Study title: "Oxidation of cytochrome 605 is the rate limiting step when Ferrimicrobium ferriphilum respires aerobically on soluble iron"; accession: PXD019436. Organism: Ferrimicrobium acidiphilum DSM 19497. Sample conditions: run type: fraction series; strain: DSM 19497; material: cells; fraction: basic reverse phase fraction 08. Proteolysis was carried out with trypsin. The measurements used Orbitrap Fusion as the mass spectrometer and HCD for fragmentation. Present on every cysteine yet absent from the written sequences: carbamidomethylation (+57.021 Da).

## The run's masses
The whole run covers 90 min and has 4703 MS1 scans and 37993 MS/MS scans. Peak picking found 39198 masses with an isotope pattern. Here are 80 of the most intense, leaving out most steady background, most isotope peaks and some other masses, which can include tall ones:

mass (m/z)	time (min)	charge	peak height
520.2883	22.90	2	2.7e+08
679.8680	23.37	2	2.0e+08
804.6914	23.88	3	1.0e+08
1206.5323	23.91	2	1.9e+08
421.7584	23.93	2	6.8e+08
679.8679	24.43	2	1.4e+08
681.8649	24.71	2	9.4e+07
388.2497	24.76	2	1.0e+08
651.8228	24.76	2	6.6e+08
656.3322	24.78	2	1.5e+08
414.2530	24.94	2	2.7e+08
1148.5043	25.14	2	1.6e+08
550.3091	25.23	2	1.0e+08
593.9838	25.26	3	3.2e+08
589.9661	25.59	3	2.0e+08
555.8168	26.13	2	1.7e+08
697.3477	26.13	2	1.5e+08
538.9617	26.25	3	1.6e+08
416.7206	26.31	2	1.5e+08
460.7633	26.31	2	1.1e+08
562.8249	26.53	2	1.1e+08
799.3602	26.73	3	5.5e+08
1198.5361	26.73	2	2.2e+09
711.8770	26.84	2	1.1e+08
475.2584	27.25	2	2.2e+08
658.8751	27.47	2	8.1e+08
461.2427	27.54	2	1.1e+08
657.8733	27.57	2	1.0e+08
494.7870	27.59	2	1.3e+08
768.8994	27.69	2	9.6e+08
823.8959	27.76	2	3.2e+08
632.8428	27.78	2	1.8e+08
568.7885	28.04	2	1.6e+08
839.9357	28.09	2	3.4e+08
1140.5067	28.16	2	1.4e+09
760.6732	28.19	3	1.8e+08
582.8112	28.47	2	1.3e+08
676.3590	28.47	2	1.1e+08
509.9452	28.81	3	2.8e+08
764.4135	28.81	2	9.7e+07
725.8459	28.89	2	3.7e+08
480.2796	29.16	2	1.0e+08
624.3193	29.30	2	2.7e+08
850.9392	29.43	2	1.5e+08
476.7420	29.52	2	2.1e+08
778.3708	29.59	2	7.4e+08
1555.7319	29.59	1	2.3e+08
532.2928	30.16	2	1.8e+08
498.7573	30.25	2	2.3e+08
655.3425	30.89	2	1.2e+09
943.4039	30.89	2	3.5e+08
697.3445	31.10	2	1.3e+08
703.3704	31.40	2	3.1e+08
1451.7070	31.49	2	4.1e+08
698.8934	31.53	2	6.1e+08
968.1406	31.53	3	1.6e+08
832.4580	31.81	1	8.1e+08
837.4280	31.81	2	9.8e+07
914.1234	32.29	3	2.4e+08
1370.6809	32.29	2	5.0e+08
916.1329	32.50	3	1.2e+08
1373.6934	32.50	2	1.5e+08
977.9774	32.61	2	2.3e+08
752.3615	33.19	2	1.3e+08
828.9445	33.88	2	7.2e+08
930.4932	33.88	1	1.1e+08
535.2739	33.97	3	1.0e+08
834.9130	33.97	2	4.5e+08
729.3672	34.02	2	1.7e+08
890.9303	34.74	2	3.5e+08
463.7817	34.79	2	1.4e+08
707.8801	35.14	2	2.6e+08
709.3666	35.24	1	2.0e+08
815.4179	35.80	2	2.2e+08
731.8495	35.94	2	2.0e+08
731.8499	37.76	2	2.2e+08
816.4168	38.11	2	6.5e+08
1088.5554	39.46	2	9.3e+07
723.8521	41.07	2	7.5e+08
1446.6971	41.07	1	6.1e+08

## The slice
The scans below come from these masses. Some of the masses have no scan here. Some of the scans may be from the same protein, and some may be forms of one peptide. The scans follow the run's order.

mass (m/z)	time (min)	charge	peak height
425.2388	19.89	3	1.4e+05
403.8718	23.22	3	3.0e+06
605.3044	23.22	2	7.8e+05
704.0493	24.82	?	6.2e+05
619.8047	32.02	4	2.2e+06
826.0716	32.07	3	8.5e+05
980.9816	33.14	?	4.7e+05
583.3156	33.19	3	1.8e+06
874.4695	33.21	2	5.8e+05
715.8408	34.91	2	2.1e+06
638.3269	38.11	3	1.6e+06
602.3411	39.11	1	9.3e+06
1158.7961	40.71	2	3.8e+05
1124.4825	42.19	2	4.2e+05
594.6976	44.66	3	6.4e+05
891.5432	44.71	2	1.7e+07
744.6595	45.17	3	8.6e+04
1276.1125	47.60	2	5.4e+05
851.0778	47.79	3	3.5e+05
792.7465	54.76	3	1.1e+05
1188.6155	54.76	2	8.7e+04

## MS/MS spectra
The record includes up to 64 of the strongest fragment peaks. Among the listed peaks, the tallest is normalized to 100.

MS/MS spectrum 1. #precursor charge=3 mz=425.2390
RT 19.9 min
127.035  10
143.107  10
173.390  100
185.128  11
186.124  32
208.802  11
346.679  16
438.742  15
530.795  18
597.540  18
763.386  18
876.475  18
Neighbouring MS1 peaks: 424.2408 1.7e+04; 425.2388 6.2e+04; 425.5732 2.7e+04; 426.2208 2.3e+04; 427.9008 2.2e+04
Sequences that fit: {"NVAIIAHVDHGK": "high"}
Source protein: Large ribosomal subunit assembly factor BipA (typA, A0A0D8FY38)
Matched peaks:
127.035  10 "?"
143.107  10 "?"
173.390  100 "?"
185.128  11 "internal AI"
186.124  32 "a2"
208.802  11 "?"
346.679  16 "y6^2+"
438.742  15 "y8^2+"
530.795  18 "y10^2+"
597.540  18 "?"
763.386  18 "y7"
876.475  18 "y8"

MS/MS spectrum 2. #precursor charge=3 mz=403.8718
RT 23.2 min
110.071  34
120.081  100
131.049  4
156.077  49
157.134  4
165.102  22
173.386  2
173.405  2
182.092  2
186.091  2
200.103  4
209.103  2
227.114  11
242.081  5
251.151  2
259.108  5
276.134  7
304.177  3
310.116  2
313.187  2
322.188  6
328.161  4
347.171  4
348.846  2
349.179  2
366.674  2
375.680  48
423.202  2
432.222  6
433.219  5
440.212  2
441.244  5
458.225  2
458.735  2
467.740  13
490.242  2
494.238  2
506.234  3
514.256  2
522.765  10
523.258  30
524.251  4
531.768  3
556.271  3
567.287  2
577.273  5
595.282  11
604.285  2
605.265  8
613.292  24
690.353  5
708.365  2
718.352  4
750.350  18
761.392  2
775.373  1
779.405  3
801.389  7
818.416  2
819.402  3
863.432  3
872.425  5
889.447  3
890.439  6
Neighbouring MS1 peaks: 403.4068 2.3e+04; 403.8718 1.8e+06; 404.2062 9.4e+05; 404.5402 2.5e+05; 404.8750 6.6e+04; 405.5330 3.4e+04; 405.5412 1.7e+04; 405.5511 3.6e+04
Sequences that fit: {"FQAIHGDLTAH": "very high"}
Source protein: Neutral endopeptidase (pepO, A0A0D8FS07)
Matched peaks:
110.071  34 "immonium H"
120.081  100 "immonium F"
131.049  4 "?"
156.077  49 "y1"
157.134  4 "?"
165.102  22 "?"
173.386  2 "?"
173.405  2 "?"
182.092  2 "?"
186.091  2 "?"
200.103  4 "internal QA"
209.103  2 "y2-H2O"
227.114  11 "y2"
242.081  5 "?"
251.151  2 "internal IH"
259.108  5 "b2-NH3"
276.134  7 "b2"
304.177  3 "?"
310.116  2 "internal HGD"
313.187  2 "internal QAI"
322.188  6 "internal AIH"
328.161  4 "y3"
347.171  4 "b3"
348.846  2 "?"
349.179  2 "?"
366.674  2 "y7-H2O^2+"
375.680  48 "y7^2+"
423.202  2 "?"
432.222  6 "y8^2+"
433.219  5 "?"
440.212  2 "?"
441.244  5 "y4"
458.225  2 "?"
458.735  2 "y9-H2O^2+"
467.740  13 "y9^2+"
490.242  2 "?"
494.238  2 "?"
506.234  3 "?"
514.256  2 "?"
522.765  10 "y10-H2O^2+"
523.258  30 "y10-NH3^2+"
524.251  4 "?"
531.768  3 "y10^2+"
556.271  3 "y5"
567.287  2 "?"
577.273  5 "?"
595.282  11 "y6-H2O"
604.285  2 "?"
605.265  8 "?"
613.292  24 "y6"
690.353  5 "?"
708.365  2 "?"
718.352  4 "?"
750.350  18 "y7"
761.392  2 "?"
775.373  1 "?"
779.405  3 "?"
801.389  7 "?"
818.416  2 "?"
819.402  3 "?"
863.432  3 "y8"
872.425  5 "?"
889.447  3 "?"
890.439  6 "?"

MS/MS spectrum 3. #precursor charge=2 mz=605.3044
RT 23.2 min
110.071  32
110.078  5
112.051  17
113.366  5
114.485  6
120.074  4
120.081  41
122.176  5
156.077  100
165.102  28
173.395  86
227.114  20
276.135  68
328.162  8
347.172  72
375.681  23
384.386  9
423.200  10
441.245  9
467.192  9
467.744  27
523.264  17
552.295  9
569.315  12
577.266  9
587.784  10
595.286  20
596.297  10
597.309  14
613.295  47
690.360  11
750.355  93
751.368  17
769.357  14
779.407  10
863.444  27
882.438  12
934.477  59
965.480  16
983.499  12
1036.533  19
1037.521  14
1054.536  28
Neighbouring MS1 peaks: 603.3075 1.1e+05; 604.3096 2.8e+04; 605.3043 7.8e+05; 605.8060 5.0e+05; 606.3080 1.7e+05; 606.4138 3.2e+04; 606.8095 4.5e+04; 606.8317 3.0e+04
Same neutral mass as scan 2, in a different charge state and at about the same time. Shared peaks include that scan's y2, y3, y4, y6, y7, y7^2+, y8 and y9^2+.
Sequences that fit: {"FQAIHGDLTAH": "very high"}
Source protein: Neutral endopeptidase (pepO, A0A0D8FS07)
Matched peaks:
110.071  32 "immonium H"
110.078  5 "?"
112.051  17 "?"
113.366  5 "?"
114.485  6 "?"
120.074  4 "?"
120.081  41 "immonium F"
122.176  5 "?"
156.077  100 "y1"
165.102  28 "?"
173.395  86 "?"
227.114  20 "y2"
276.135  68 "b2"
328.162  8 "y3"
347.172  72 "b3"
375.681  23 "y7^2+"
384.386  9 "?"
423.200  10 "internal IHGD"
441.245  9 "y4"
467.192  9 "?"
467.744  27 "y9^2+"
523.264  17 "y10-NH3^2+"
552.295  9 "?"
569.315  12 "?"
577.266  9 "?"
587.784  10 "?"
595.286  20 "y6-H2O"
596.297  10 "prec-H2O^2+"
597.309  14 "b5"
613.295  47 "y6"
690.360  11 "?"
750.355  93 "y7"
751.368  17 "?"
769.357  14 "b7"
779.407  10 "?"
863.444  27 "y8"
882.438  12 "b8"
934.477  59 "y9"
965.480  16 "b9-H2O"
983.499  12 "b9"
1036.533  19 "b10-H2O"
1037.521  14 "b10-NH3"
1054.536  28 "b10"

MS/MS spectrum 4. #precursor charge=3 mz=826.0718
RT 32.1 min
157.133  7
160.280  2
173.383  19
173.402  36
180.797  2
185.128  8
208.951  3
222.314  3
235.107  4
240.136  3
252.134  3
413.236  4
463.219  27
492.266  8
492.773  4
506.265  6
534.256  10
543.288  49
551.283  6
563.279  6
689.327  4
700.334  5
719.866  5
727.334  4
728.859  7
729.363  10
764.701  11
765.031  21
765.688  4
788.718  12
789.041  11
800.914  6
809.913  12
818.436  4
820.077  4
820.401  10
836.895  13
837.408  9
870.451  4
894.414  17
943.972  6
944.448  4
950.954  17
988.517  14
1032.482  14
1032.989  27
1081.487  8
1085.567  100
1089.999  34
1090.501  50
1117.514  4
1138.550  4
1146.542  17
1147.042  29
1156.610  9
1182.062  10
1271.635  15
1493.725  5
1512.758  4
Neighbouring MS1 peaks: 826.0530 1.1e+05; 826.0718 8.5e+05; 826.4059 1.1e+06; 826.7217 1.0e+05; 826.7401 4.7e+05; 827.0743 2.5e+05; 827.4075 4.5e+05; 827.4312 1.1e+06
Sequences that fit: {"LAIDYLDTDSRDDLGIHTTGER": "very high"}
Source protein: Vitamin B12-dependent ribonucleotide reductase (nrdJ, A0A0D8FYV7)
Matched peaks:
157.133  7 "a2"
160.280  2 "?"
173.383  19 "?"
173.402  36 "?"
180.797  2 "?"
185.128  8 "b2"
208.951  3 "?"
222.314  3 "?"
235.107  4 "?"
240.136  3 "?"
252.134  3 "?"
413.236  4 "b4"
463.219  27 "internal AIDY"
492.266  8 "y9^2+"
492.773  4 "?"
506.265  6 "?"
534.256  10 "?"
543.288  49 "?"
551.283  6 "?"
563.279  6 "y5"
689.327  4 "?"
700.334  5 "y6"
719.866  5 "y13-H2O^2+"
727.334  4 "?"
728.859  7 "y13^2+"
729.363  10 "y13^2+ M+1"
764.701  11 "y20^3+"
765.031  21 "y20^3+ M+1"
765.688  4 "?"
788.718  12 "?"
789.041  11 "?"
800.914  6 "?"
809.913  12 "?"
818.436  4 "?"
820.077  4 "prec-H2O^3+"
820.401  10 "prec-NH3^3+"
836.895  13 "y15^2+"
837.408  9 "?"
870.451  4 "y8"
894.414  17 "y16^2+"
943.972  6 "?"
944.448  4 "?"
950.954  17 "y17^2+"
988.517  14 "?"
1032.482  14 "y18^2+"
1032.989  27 "y18^2+ M+1"
1081.487  8 "y19-NH3^2+"
1085.567  100 "?"
1089.999  34 "y19^2+"
1090.501  50 "y19^2+ M+1"
1117.514  4 "?"
1138.550  4 "?"
1146.542  17 "y20^2+"
1147.042  29 "y20^2+ M+1"
1156.610  9 "?"
1182.062  10 "y21^2+"
1271.635  15 "?"
1493.725  5 "?"
1512.758  4 "?"

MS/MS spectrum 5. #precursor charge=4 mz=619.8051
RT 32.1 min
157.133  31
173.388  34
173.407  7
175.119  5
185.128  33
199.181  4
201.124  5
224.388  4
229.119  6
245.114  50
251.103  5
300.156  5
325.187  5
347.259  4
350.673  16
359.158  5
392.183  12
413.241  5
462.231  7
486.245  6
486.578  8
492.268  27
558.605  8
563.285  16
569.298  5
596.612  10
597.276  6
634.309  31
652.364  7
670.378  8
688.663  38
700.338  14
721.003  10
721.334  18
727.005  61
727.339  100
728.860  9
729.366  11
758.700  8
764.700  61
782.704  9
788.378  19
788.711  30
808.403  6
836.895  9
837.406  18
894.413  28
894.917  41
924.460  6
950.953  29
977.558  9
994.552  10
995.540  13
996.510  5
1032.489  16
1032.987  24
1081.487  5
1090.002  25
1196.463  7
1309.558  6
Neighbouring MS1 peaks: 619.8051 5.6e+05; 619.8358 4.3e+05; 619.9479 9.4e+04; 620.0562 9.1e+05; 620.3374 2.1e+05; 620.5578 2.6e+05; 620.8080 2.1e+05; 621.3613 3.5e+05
The same neutral mass as scan 4, in a different charge state and at about the same time. Shared peaks include scan 4's y9^2+, y13^2+, y15^2+, y16^2+, y17^2+, y18^2+, y19^2+ and y20^3+.
Sequences that fit: {"LAIDYLDTDSRDDLGIHTTGER": "very high"}
Source protein: Vitamin B12-dependent ribonucleotide reductase (nrdJ, A0A0D8FYV7)
Matched peaks:
157.133  31 "a2"
173.388  34 "?"
173.407  7 "?"
175.119  5 "y1"
185.128  33 "b2"
199.181  4 "?"
201.124  5 "internal ID-CO"
224.388  4 "?"
229.119  6 "internal ID"
245.114  50 "?"
251.103  5 "?"
300.156  5 "internal AID"
325.187  5 "?"
347.259  4 "?"
350.673  16 "y6^2+"
359.158  5 "?"
392.183  12 "internal IDY"
413.241  5 "b4"
462.231  7 "y4"
486.245  6 "y13^3+"
486.578  8 "y13^3+ M+1"
492.268  27 "y9^2+"
558.605  8 "?"
563.285  16 "y5"
569.298  5 "?"
596.612  10 "y16^3+"
597.276  6 "?"
634.309  31 "y17^3+"
652.364  7 "?"
670.378  8 "?"
688.663  38 "y18^3+"
700.338  14 "y6"
721.003  10 "?"
721.334  18 "?"
727.005  61 "y19^3+"
727.339  100 "y19^3+ M+1"
728.860  9 "y13^2+"
729.366  11 "y13^2+ M+1"
758.700  8 "?"
764.700  61 "y20^3+"
782.704  9 "?"
788.378  19 "y21^3+"
788.711  30 "y21^3+ M+1"
808.403  6 "?"
836.895  9 "y15^2+"
837.406  18 "?"
894.413  28 "y16^2+"
894.917  41 "y16^2+ M+1"
924.460  6 "?"
950.953  29 "y17^2+"
977.558  9 "?"
994.552  10 "?"
995.540  13 "?"
996.510  5 "?"
1032.489  16 "y18^2+"
1032.987  24 "y18^2+ M+1"
1081.487  5 "y19-NH3^2+"
1090.002  25 "y19^2+"
1196.463  7 "?"
1309.558  6 "?"

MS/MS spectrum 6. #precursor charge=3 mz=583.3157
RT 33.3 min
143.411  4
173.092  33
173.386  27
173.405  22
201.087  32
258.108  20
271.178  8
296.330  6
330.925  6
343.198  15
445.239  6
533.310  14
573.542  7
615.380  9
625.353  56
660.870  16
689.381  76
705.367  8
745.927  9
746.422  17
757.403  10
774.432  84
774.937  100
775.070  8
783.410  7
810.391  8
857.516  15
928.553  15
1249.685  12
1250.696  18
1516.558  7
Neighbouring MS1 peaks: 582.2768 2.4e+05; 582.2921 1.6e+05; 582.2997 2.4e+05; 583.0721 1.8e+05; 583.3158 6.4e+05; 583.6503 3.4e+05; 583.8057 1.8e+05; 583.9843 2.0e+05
Sequences that fit: {"AEGLGAPSHALEEVVLR": "very high"}
Source protein: Neutral endopeptidase (pepO, A0A0D8FS07)
Matched peaks:
143.411  4 "?"
173.092  33 "a2"
173.386  27 "?"
173.405  22 "?"
201.087  32 "b2"
258.108  20 "b3"
271.178  8 "y2-NH3"
296.330  6 "?"
330.925  6 "?"
343.198  15 "?"
445.239  6 "?"
533.310  14 "y9^2+"
573.542  7 "?"
615.380  9 "y5"
625.353  56 "y11^2+"
660.870  16 "y12^2+"
689.381  76 "y13^2+"
705.367  8 "?"
745.927  9 "y14^2+"
746.422  17 "?"
757.403  10 "?"
774.432  84 "y15^2+"
774.937  100 "y15^2+ M+1"
775.070  8 "?"
783.410  7 "?"
810.391  8 "?"
857.516  15 "y7"
928.553  15 "y8"
1249.685  12 "y11"
1250.696  18 "y11 M+1"
1516.558  7 "?"

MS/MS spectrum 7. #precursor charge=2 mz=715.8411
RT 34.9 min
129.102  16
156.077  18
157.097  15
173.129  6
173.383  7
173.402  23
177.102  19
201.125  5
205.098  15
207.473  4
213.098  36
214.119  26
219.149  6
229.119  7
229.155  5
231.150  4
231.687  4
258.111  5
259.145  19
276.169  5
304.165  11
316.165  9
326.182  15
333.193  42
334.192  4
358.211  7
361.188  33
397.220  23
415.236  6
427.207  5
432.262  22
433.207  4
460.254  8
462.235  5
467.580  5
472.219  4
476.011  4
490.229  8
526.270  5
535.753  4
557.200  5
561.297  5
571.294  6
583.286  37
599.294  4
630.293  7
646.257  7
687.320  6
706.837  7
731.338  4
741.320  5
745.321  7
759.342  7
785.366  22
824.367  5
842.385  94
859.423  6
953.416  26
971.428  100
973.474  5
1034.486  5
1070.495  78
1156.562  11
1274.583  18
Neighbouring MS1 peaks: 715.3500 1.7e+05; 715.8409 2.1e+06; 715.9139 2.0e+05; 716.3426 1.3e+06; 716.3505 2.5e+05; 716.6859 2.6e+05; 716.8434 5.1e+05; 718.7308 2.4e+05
Sequences that fit: {"GVGFVEGAMGEAIGH": "very high"}
Source protein: Neutral endopeptidase (pepO, A0A0D8FS07)
Matched peaks:
129.102  16 "a2"
156.077  18 "y1"
157.097  15 "b2"
173.129  6 "?"
173.383  7 "?"
173.402  23 "?"
177.102  19 "internal GF-CO"
201.125  5 "internal VE-CO"
205.098  15 "internal GF"
207.473  4 "?"
213.098  36 "y2"
214.119  26 "b3"
219.149  6 "?"
229.119  7 "internal VE"
229.155  5 "?"
231.150  4 "?"
231.687  4 "?"
258.111  5 "internal EGA"
259.145  19 "?"
276.169  5 "?"
304.165  11 "internal VGF"
316.165  9 "?"
326.182  15 "y3"
333.193  42 "a4"
334.192  4 "?"
358.211  7 "?"
361.188  33 "b4"
397.220  23 "y4"
415.236  6 "?"
427.207  5 "?"
432.262  22 "a5"
433.207  4 "internal GFVE"
460.254  8 "b5"
462.235  5 "?"
467.580  5 "?"
472.219  4 "?"
476.011  4 "?"
490.229  8 "?"
526.270  5 "y5"
535.753  4 "y11^2+"
557.200  5 "?"
561.297  5 "?"
571.294  6 "b6-H2O"
583.286  37 "y6"
599.294  4 "?"
630.293  7 "?"
646.257  7 "?"
687.320  6 "y14^2+"
706.837  7 "prec-H2O^2+"
731.338  4 "?"
741.320  5 "?"
745.321  7 "?"
759.342  7 "?"
785.366  22 "y8"
824.367  5 "y9-H2O"
842.385  94 "y9"
859.423  6 "?"
953.416  26 "y10-H2O"
971.428  100 "y10"
973.474  5 "?"
1034.486  5 "?"
1070.495  78 "y11"
1156.562  11 "?"
1274.583  18 "y13"

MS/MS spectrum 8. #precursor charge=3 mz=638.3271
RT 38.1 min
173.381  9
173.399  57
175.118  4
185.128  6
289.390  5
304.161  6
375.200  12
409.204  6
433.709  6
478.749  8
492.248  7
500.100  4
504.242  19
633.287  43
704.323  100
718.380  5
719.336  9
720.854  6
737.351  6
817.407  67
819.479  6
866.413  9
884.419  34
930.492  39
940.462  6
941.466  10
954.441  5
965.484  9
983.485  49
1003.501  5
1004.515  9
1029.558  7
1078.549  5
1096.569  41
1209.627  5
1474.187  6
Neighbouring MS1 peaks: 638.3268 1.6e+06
Sequences that fit: {"DKATYGTFVILAEEAER": "very high"}
Source protein: Neutral endopeptidase (pepO, A0A0D8FS07)
Matched peaks:
173.381  9 "?"
173.399  57 "?"
175.118  4 "y1"
185.128  6 "internal LA"
289.390  5 "?"
304.161  6 "y2"
375.200  12 "y3"
409.204  6 "y7^2+"
433.709  6 "b8-H2O^2+"
478.749  8 "?"
492.248  7 "b9^2+"
500.100  4 "?"
504.242  19 "y4"
633.287  43 "y5"
704.323  100 "y6"
718.380  5 "?"
719.336  9 "b7-H2O"
720.854  6 "?"
737.351  6 "b7"
817.407  67 "y7"
819.479  6 "?"
866.413  9 "b8-H2O"
884.419  34 "b8"
930.492  39 "y8"
940.462  6 "?"
941.466  10 "?"
954.441  5 "?"
965.484  9 "b9-H2O"
983.485  49 "b9"
1003.501  5 "?"
1004.515  9 "?"
1029.558  7 "y9"
1078.549  5 "b10-H2O"
1096.569  41 "b10"
1209.627  5 "?"
1474.187  6 "?"

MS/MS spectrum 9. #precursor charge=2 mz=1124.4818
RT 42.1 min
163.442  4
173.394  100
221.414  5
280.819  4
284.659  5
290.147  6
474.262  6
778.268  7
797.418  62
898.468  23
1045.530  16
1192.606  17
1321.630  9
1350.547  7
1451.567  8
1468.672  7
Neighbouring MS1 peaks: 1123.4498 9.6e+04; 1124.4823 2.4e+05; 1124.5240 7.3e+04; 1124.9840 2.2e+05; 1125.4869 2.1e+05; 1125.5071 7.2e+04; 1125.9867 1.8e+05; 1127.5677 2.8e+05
Sequences that fit: {"EFDQMEM(+15.99)EFFTPPELADR": "low", "EFDQM(+15.99)EMEFFTPPELADR": "very low"}
Localization is not certain.
Source protein: Glycine--tRNA ligase (glyQS, A0A0D8FUN0)
Matched peaks under the best match:
163.442  4 "?"
173.394  100 "?"
221.414  5 "?"
280.819  4 "?"
284.659  5 "?"
290.147  6 "y2"
474.262  6 "y4"
778.268  7 "?"
797.418  62 "y7"
898.468  23 "y8"
1045.530  16 "y9"
1192.606  17 "y10"
1321.630  9 "y11"
1350.547  7 "?"
1451.567  8 "b11"
1468.672  7 "y12"

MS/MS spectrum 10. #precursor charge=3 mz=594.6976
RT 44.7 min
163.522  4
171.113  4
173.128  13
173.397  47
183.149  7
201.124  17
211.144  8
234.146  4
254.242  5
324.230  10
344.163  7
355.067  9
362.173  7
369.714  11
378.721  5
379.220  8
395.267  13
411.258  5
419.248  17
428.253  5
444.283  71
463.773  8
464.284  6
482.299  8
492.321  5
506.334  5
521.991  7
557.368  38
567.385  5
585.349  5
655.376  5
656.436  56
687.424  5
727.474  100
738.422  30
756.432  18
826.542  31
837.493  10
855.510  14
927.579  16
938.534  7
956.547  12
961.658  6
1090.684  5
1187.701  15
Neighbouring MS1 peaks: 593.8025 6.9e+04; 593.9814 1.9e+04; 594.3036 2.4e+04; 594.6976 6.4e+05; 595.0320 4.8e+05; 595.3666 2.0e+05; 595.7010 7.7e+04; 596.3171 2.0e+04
Sequences that fit: {"LSPLLAPYTVAVLPLSK": "very high"}
Source protein: Glycine--tRNA ligase (glyQS, A0A0D8FUN0)
Matched peaks:
163.522  4 "?"
171.113  4 "internal VA"
173.128  13 "a2"
173.397  47 "?"
183.149  7 "internal PL-CO"
201.124  17 "b2"
211.144  8 "internal PL"
234.146  4 "y2"
254.242  5 "?"
324.230  10 "internal PLL"
344.163  7 "internal PYT-H2O"
355.067  9 "?"
362.173  7 "internal PYT"
369.714  11 "?"
378.721  5 "?"
379.220  8 "?"
395.267  13 "internal PLLA"
411.258  5 "b4"
419.248  17 "?"
428.253  5 "?"
444.283  71 "y4"
463.773  8 "?"
464.284  6 "?"
482.299  8 "?"
492.321  5 "internal PLLAP"
506.334  5 "b5-H2O"
521.991  7 "?"
557.368  38 "y5"
567.385  5 "?"
585.349  5 "y11-H2O^2+"
655.376  5 "?"
656.436  56 "y6"
687.424  5 "?"
727.474  100 "y7"
738.422  30 "?"
756.432  18 "?"
826.542  31 "y8"
837.493  10 "b8-H2O"
855.510  14 "?"
927.579  16 "?"
938.534  7 "b9-H2O"
956.547  12 "b9"
961.658  6 "?"
1090.684  5 "?"
1187.701  15 "y11"

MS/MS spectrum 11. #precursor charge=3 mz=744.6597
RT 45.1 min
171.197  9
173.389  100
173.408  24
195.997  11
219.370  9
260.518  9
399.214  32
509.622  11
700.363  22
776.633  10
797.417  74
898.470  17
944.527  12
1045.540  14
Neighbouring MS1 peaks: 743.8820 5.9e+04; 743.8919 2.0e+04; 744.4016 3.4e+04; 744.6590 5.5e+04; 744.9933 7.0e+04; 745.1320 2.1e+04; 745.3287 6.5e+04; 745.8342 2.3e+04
Sequences that fit: {"EFDQMEMEFFTPPELADR": "low"}
Source protein: Glycine--tRNA ligase (glyQS, A0A0D8FUN0), if the peptide is right
Matched peaks:
171.197  9 "?"
173.389  100 "?"
173.408  24 "?"
195.997  11 "?"
219.370  9 "?"
260.518  9 "?"
399.214  32 "y7^2+"
509.622  11 "?"
700.363  22 "y6"
776.633  10 "?"
797.417  74 "y7"
898.470  17 "y8"
944.527  12 "?"
1045.540  14 "y9"

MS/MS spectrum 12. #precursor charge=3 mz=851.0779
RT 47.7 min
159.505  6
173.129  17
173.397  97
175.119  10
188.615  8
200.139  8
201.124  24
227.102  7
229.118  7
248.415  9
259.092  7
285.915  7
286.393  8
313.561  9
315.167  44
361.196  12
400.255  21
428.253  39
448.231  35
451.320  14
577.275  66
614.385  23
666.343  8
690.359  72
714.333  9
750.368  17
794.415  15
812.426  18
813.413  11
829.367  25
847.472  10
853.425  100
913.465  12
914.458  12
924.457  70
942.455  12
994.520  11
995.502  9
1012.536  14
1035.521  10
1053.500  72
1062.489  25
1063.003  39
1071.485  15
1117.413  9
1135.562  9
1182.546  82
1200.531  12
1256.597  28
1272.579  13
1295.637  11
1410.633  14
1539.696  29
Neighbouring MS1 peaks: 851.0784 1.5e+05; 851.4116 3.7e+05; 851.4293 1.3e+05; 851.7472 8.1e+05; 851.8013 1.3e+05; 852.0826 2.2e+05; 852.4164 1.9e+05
Sequences that fit: {"TVNLPESATVEDIEEAYIESWR": "very high"}
Source protein: Vitamin B12-dependent ribonucleotide reductase (nrdJ, A0A0D8FYV7)
Matched peaks:
159.505  6 "?"
173.129  17 "a2"
173.397  97 "?"
175.119  10 "y1"
188.615  8 "?"
200.139  8 "?"
201.124  24 "b2"
227.102  7 "internal PE"
229.118  7 "internal VE"
248.415  9 "?"
259.092  7 "internal EE"
285.915  7 "?"
286.393  8 "?"
313.561  9 "?"
315.167  44 "b3"
361.196  12 "y2"
400.255  21 "a4"
428.253  39 "b4"
448.231  35 "y3"
451.320  14 "?"
577.275  66 "y4"
614.385  23 "?"
666.343  8 "?"
690.359  72 "y5"
714.333  9 "?"
750.368  17 "?"
794.415  15 "b8-H2O"
812.426  18 "b8"
813.413  11 "?"
829.367  25 "?"
847.472  10 "?"
853.425  100 "y6"
913.465  12 "b9"
914.458  12 "?"
924.457  70 "y7"
942.455  12 "?"
994.520  11 "b10-H2O"
995.502  9 "b10-NH3"
1012.536  14 "b10"
1035.521  10 "?"
1053.500  72 "y8"
1062.489  25 "y18^2+"
1063.003  39 "?"
1071.485  15 "?"
1117.413  9 "?"
1135.562  9 "?"
1182.546  82 "y9"
1200.531  12 "?"
1256.597  28 "b12"
1272.579  13 "?"
1295.637  11 "y10"
1410.633  14 "?"
1539.696  29 "y12"

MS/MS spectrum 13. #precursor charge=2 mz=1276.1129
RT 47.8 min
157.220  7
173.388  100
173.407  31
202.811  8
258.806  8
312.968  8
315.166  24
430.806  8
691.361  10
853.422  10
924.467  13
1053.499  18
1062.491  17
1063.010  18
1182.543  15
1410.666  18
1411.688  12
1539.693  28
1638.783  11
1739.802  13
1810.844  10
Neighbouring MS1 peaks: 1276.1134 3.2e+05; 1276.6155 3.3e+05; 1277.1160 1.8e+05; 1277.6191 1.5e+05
Same neutral mass as scan 12, in a different charge state and at about the same time. The peaks in common include scan 12's b3, y6, y7, y8, y9, y12 and y18^2+.
Sequences that fit: {"TVNLPESATVEDIEEAYIESWR": "very high"}
Source protein: Vitamin B12-dependent ribonucleotide reductase (nrdJ, A0A0D8FYV7)
Matched peaks:
157.220  7 "?"
173.388  100 "?"
173.407  31 "?"
202.811  8 "?"
258.806  8 "?"
312.968  8 "?"
315.166  24 "b3"
430.806  8 "?"
691.361  10 "?"
853.422  10 "y6"
924.467  13 "y7"
1053.499  18 "y8"
1062.491  17 "y18^2+"
1063.010  18 "?"
1182.543  15 "y9"
1410.666  18 "y11"
1411.688  12 "?"
1539.693  28 "y12"
1638.783  11 "y13"
1739.802  13 "y14"
1810.844  10 "y15"

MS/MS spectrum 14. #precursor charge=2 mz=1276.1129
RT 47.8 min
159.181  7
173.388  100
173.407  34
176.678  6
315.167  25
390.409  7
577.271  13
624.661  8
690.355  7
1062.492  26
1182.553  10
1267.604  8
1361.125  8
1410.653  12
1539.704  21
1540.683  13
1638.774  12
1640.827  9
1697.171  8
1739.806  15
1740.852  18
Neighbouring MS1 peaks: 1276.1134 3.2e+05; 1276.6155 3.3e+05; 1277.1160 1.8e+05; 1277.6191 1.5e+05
Same precursor as scan 13 and at about the same time. Shared peaks include that scan's b3, y9, y11, y12, y13, y14 and y18^2+.
Sequences that fit: {"TVNLPESATVEDIEEAYIESWR": "high"}
Source protein: Vitamin B12-dependent ribonucleotide reductase (nrdJ, A0A0D8FYV7)
Matched peaks:
159.181  7 "?"
173.388  100 "?"
173.407  34 "?"
176.678  6 "?"
315.167  25 "b3"
390.409  7 "?"
577.271  13 "y4"
624.661  8 "?"
690.355  7 "y5"
1062.492  26 "y18^2+"
1182.553  10 "y9"
1267.604  8 "prec-NH3^2+"
1361.125  8 "?"
1410.653  12 "y11"
1539.704  21 "y12"
1540.683  13 "?"
1638.774  12 "y13"
1640.827  9 "?"
1697.171  8 "?"
1739.806  15 "y14"
1740.852  18 "?"

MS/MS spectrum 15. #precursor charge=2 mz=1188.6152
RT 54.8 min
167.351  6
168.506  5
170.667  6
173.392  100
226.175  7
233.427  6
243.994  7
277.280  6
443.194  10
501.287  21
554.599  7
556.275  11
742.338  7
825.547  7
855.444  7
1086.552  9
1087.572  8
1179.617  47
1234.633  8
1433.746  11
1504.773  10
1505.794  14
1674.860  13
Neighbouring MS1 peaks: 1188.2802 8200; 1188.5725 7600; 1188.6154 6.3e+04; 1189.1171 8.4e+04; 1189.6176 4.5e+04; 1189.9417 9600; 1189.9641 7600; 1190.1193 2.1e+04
Sequences that fit: {"QPSFLEGLASLFTQDQLPAWK": "high"}
Source protein: Neutral endopeptidase (pepO, A0A0D8FS07)
Matched peaks:
167.351  6 "?"
168.506  5 "?"
170.667  6 "?"
173.392  100 "?"
226.175  7 "?"
233.427  6 "?"
243.994  7 "?"
277.280  6 "?"
443.194  10 "b4-NH3"
501.287  21 "y4"
554.599  7 "?"
556.275  11 "b5-NH3"
742.338  7 "b7-NH3"
825.547  7 "?"
855.444  7 "?"
1086.552  9 "y9"
1087.572  8 "?"
1179.617  47 "prec-H2O^2+"
1234.633  8 "?"
1433.746  11 "y12"
1504.773  10 "y13"
1505.794  14 "?"
1674.860  13 "y15"

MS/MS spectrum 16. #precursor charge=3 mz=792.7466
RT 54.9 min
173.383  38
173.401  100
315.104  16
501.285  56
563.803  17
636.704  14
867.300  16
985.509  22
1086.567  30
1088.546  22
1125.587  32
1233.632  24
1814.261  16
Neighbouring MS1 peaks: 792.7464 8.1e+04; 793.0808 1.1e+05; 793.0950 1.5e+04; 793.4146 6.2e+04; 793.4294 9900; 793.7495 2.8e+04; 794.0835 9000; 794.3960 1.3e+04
Sequences that fit: {"QPSFLEGLASLFTQDQLPAWK": "low"}
Source protein: Neutral endopeptidase (pepO, A0A0D8FS07), if the peptide is right
Matched peaks:
173.383  38 "?"
173.401  100 "?"
315.104  16 "?"
501.285  56 "y4"
563.803  17 "?"
636.704  14 "?"
867.300  16 "?"
985.509  22 "y8"
1086.567  30 "y9"
1088.546  22 "?"
1125.587  32 "b11-H2O"
1233.632  24 "y10"
1814.261  16 "?"

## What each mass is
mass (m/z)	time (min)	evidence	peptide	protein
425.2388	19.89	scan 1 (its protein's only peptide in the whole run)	NVAIIAHVDHGK	typA (rests on one peptide)
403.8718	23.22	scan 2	FQAIHGDLTAH	pepO
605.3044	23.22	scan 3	FQAIHGDLTAH	pepO
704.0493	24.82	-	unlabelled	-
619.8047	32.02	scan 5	LAIDYLDTDSRDDLGIHTTGER	nrdJ
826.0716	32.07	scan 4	LAIDYLDTDSRDDLGIHTTGER	nrdJ
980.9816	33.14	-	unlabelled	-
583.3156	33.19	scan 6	AEGLGAPSHALEEVVLR	pepO
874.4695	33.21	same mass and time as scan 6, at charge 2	AEGLGAPSHALEEVVLR	pepO
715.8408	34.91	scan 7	GVGFVEGAMGEAIGH	pepO
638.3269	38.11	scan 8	DKATYGTFVILAEEAER	pepO
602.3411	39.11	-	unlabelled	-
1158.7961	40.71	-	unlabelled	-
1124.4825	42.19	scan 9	EFDQMEM(+15.99)EFFTPPELADR (site uncertain)	glyQS
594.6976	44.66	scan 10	LSPLLAPYTVAVLPLSK	glyQS
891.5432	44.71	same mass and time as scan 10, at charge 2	LSPLLAPYTVAVLPLSK	glyQS
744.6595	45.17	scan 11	EFDQMEMEFFTPPELADR (uncertain)	glyQS, if the peptide is right
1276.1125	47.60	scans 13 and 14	TVNLPESATVEDIEEAYIESWR	nrdJ
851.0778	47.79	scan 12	TVNLPESATVEDIEEAYIESWR	nrdJ
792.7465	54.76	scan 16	QPSFLEGLASLFTQDQLPAWK (uncertain)	pepO, if the peptide is right
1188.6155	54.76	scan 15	QPSFLEGLASLFTQDQLPAWK	pepO

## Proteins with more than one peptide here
- Scans 2, 3, 6, 7, 8 and 15: 5 peptides of Neutral endopeptidase (pepO, A0A0D8FS07). These scans cover residues 39-55, 165-175, 244-281 and 325-339 of its 655 residues. Scan 16 may belong here too.
- Scans 4, 5, 12, 13 and 14: 2 peptides of Vitamin B12-dependent ribonucleotide reductase (nrdJ, A0A0D8FYV7). These scans cover residues 646-667 and 822-843 of its 916 residues.
- Scans 9 and 10: 2 peptides of Glycine--tRNA ligase (glyQS, A0A0D8FUN0). These scans cover residues 191-208 and 333-349 of its 444 residues. Scan 11 may belong here too.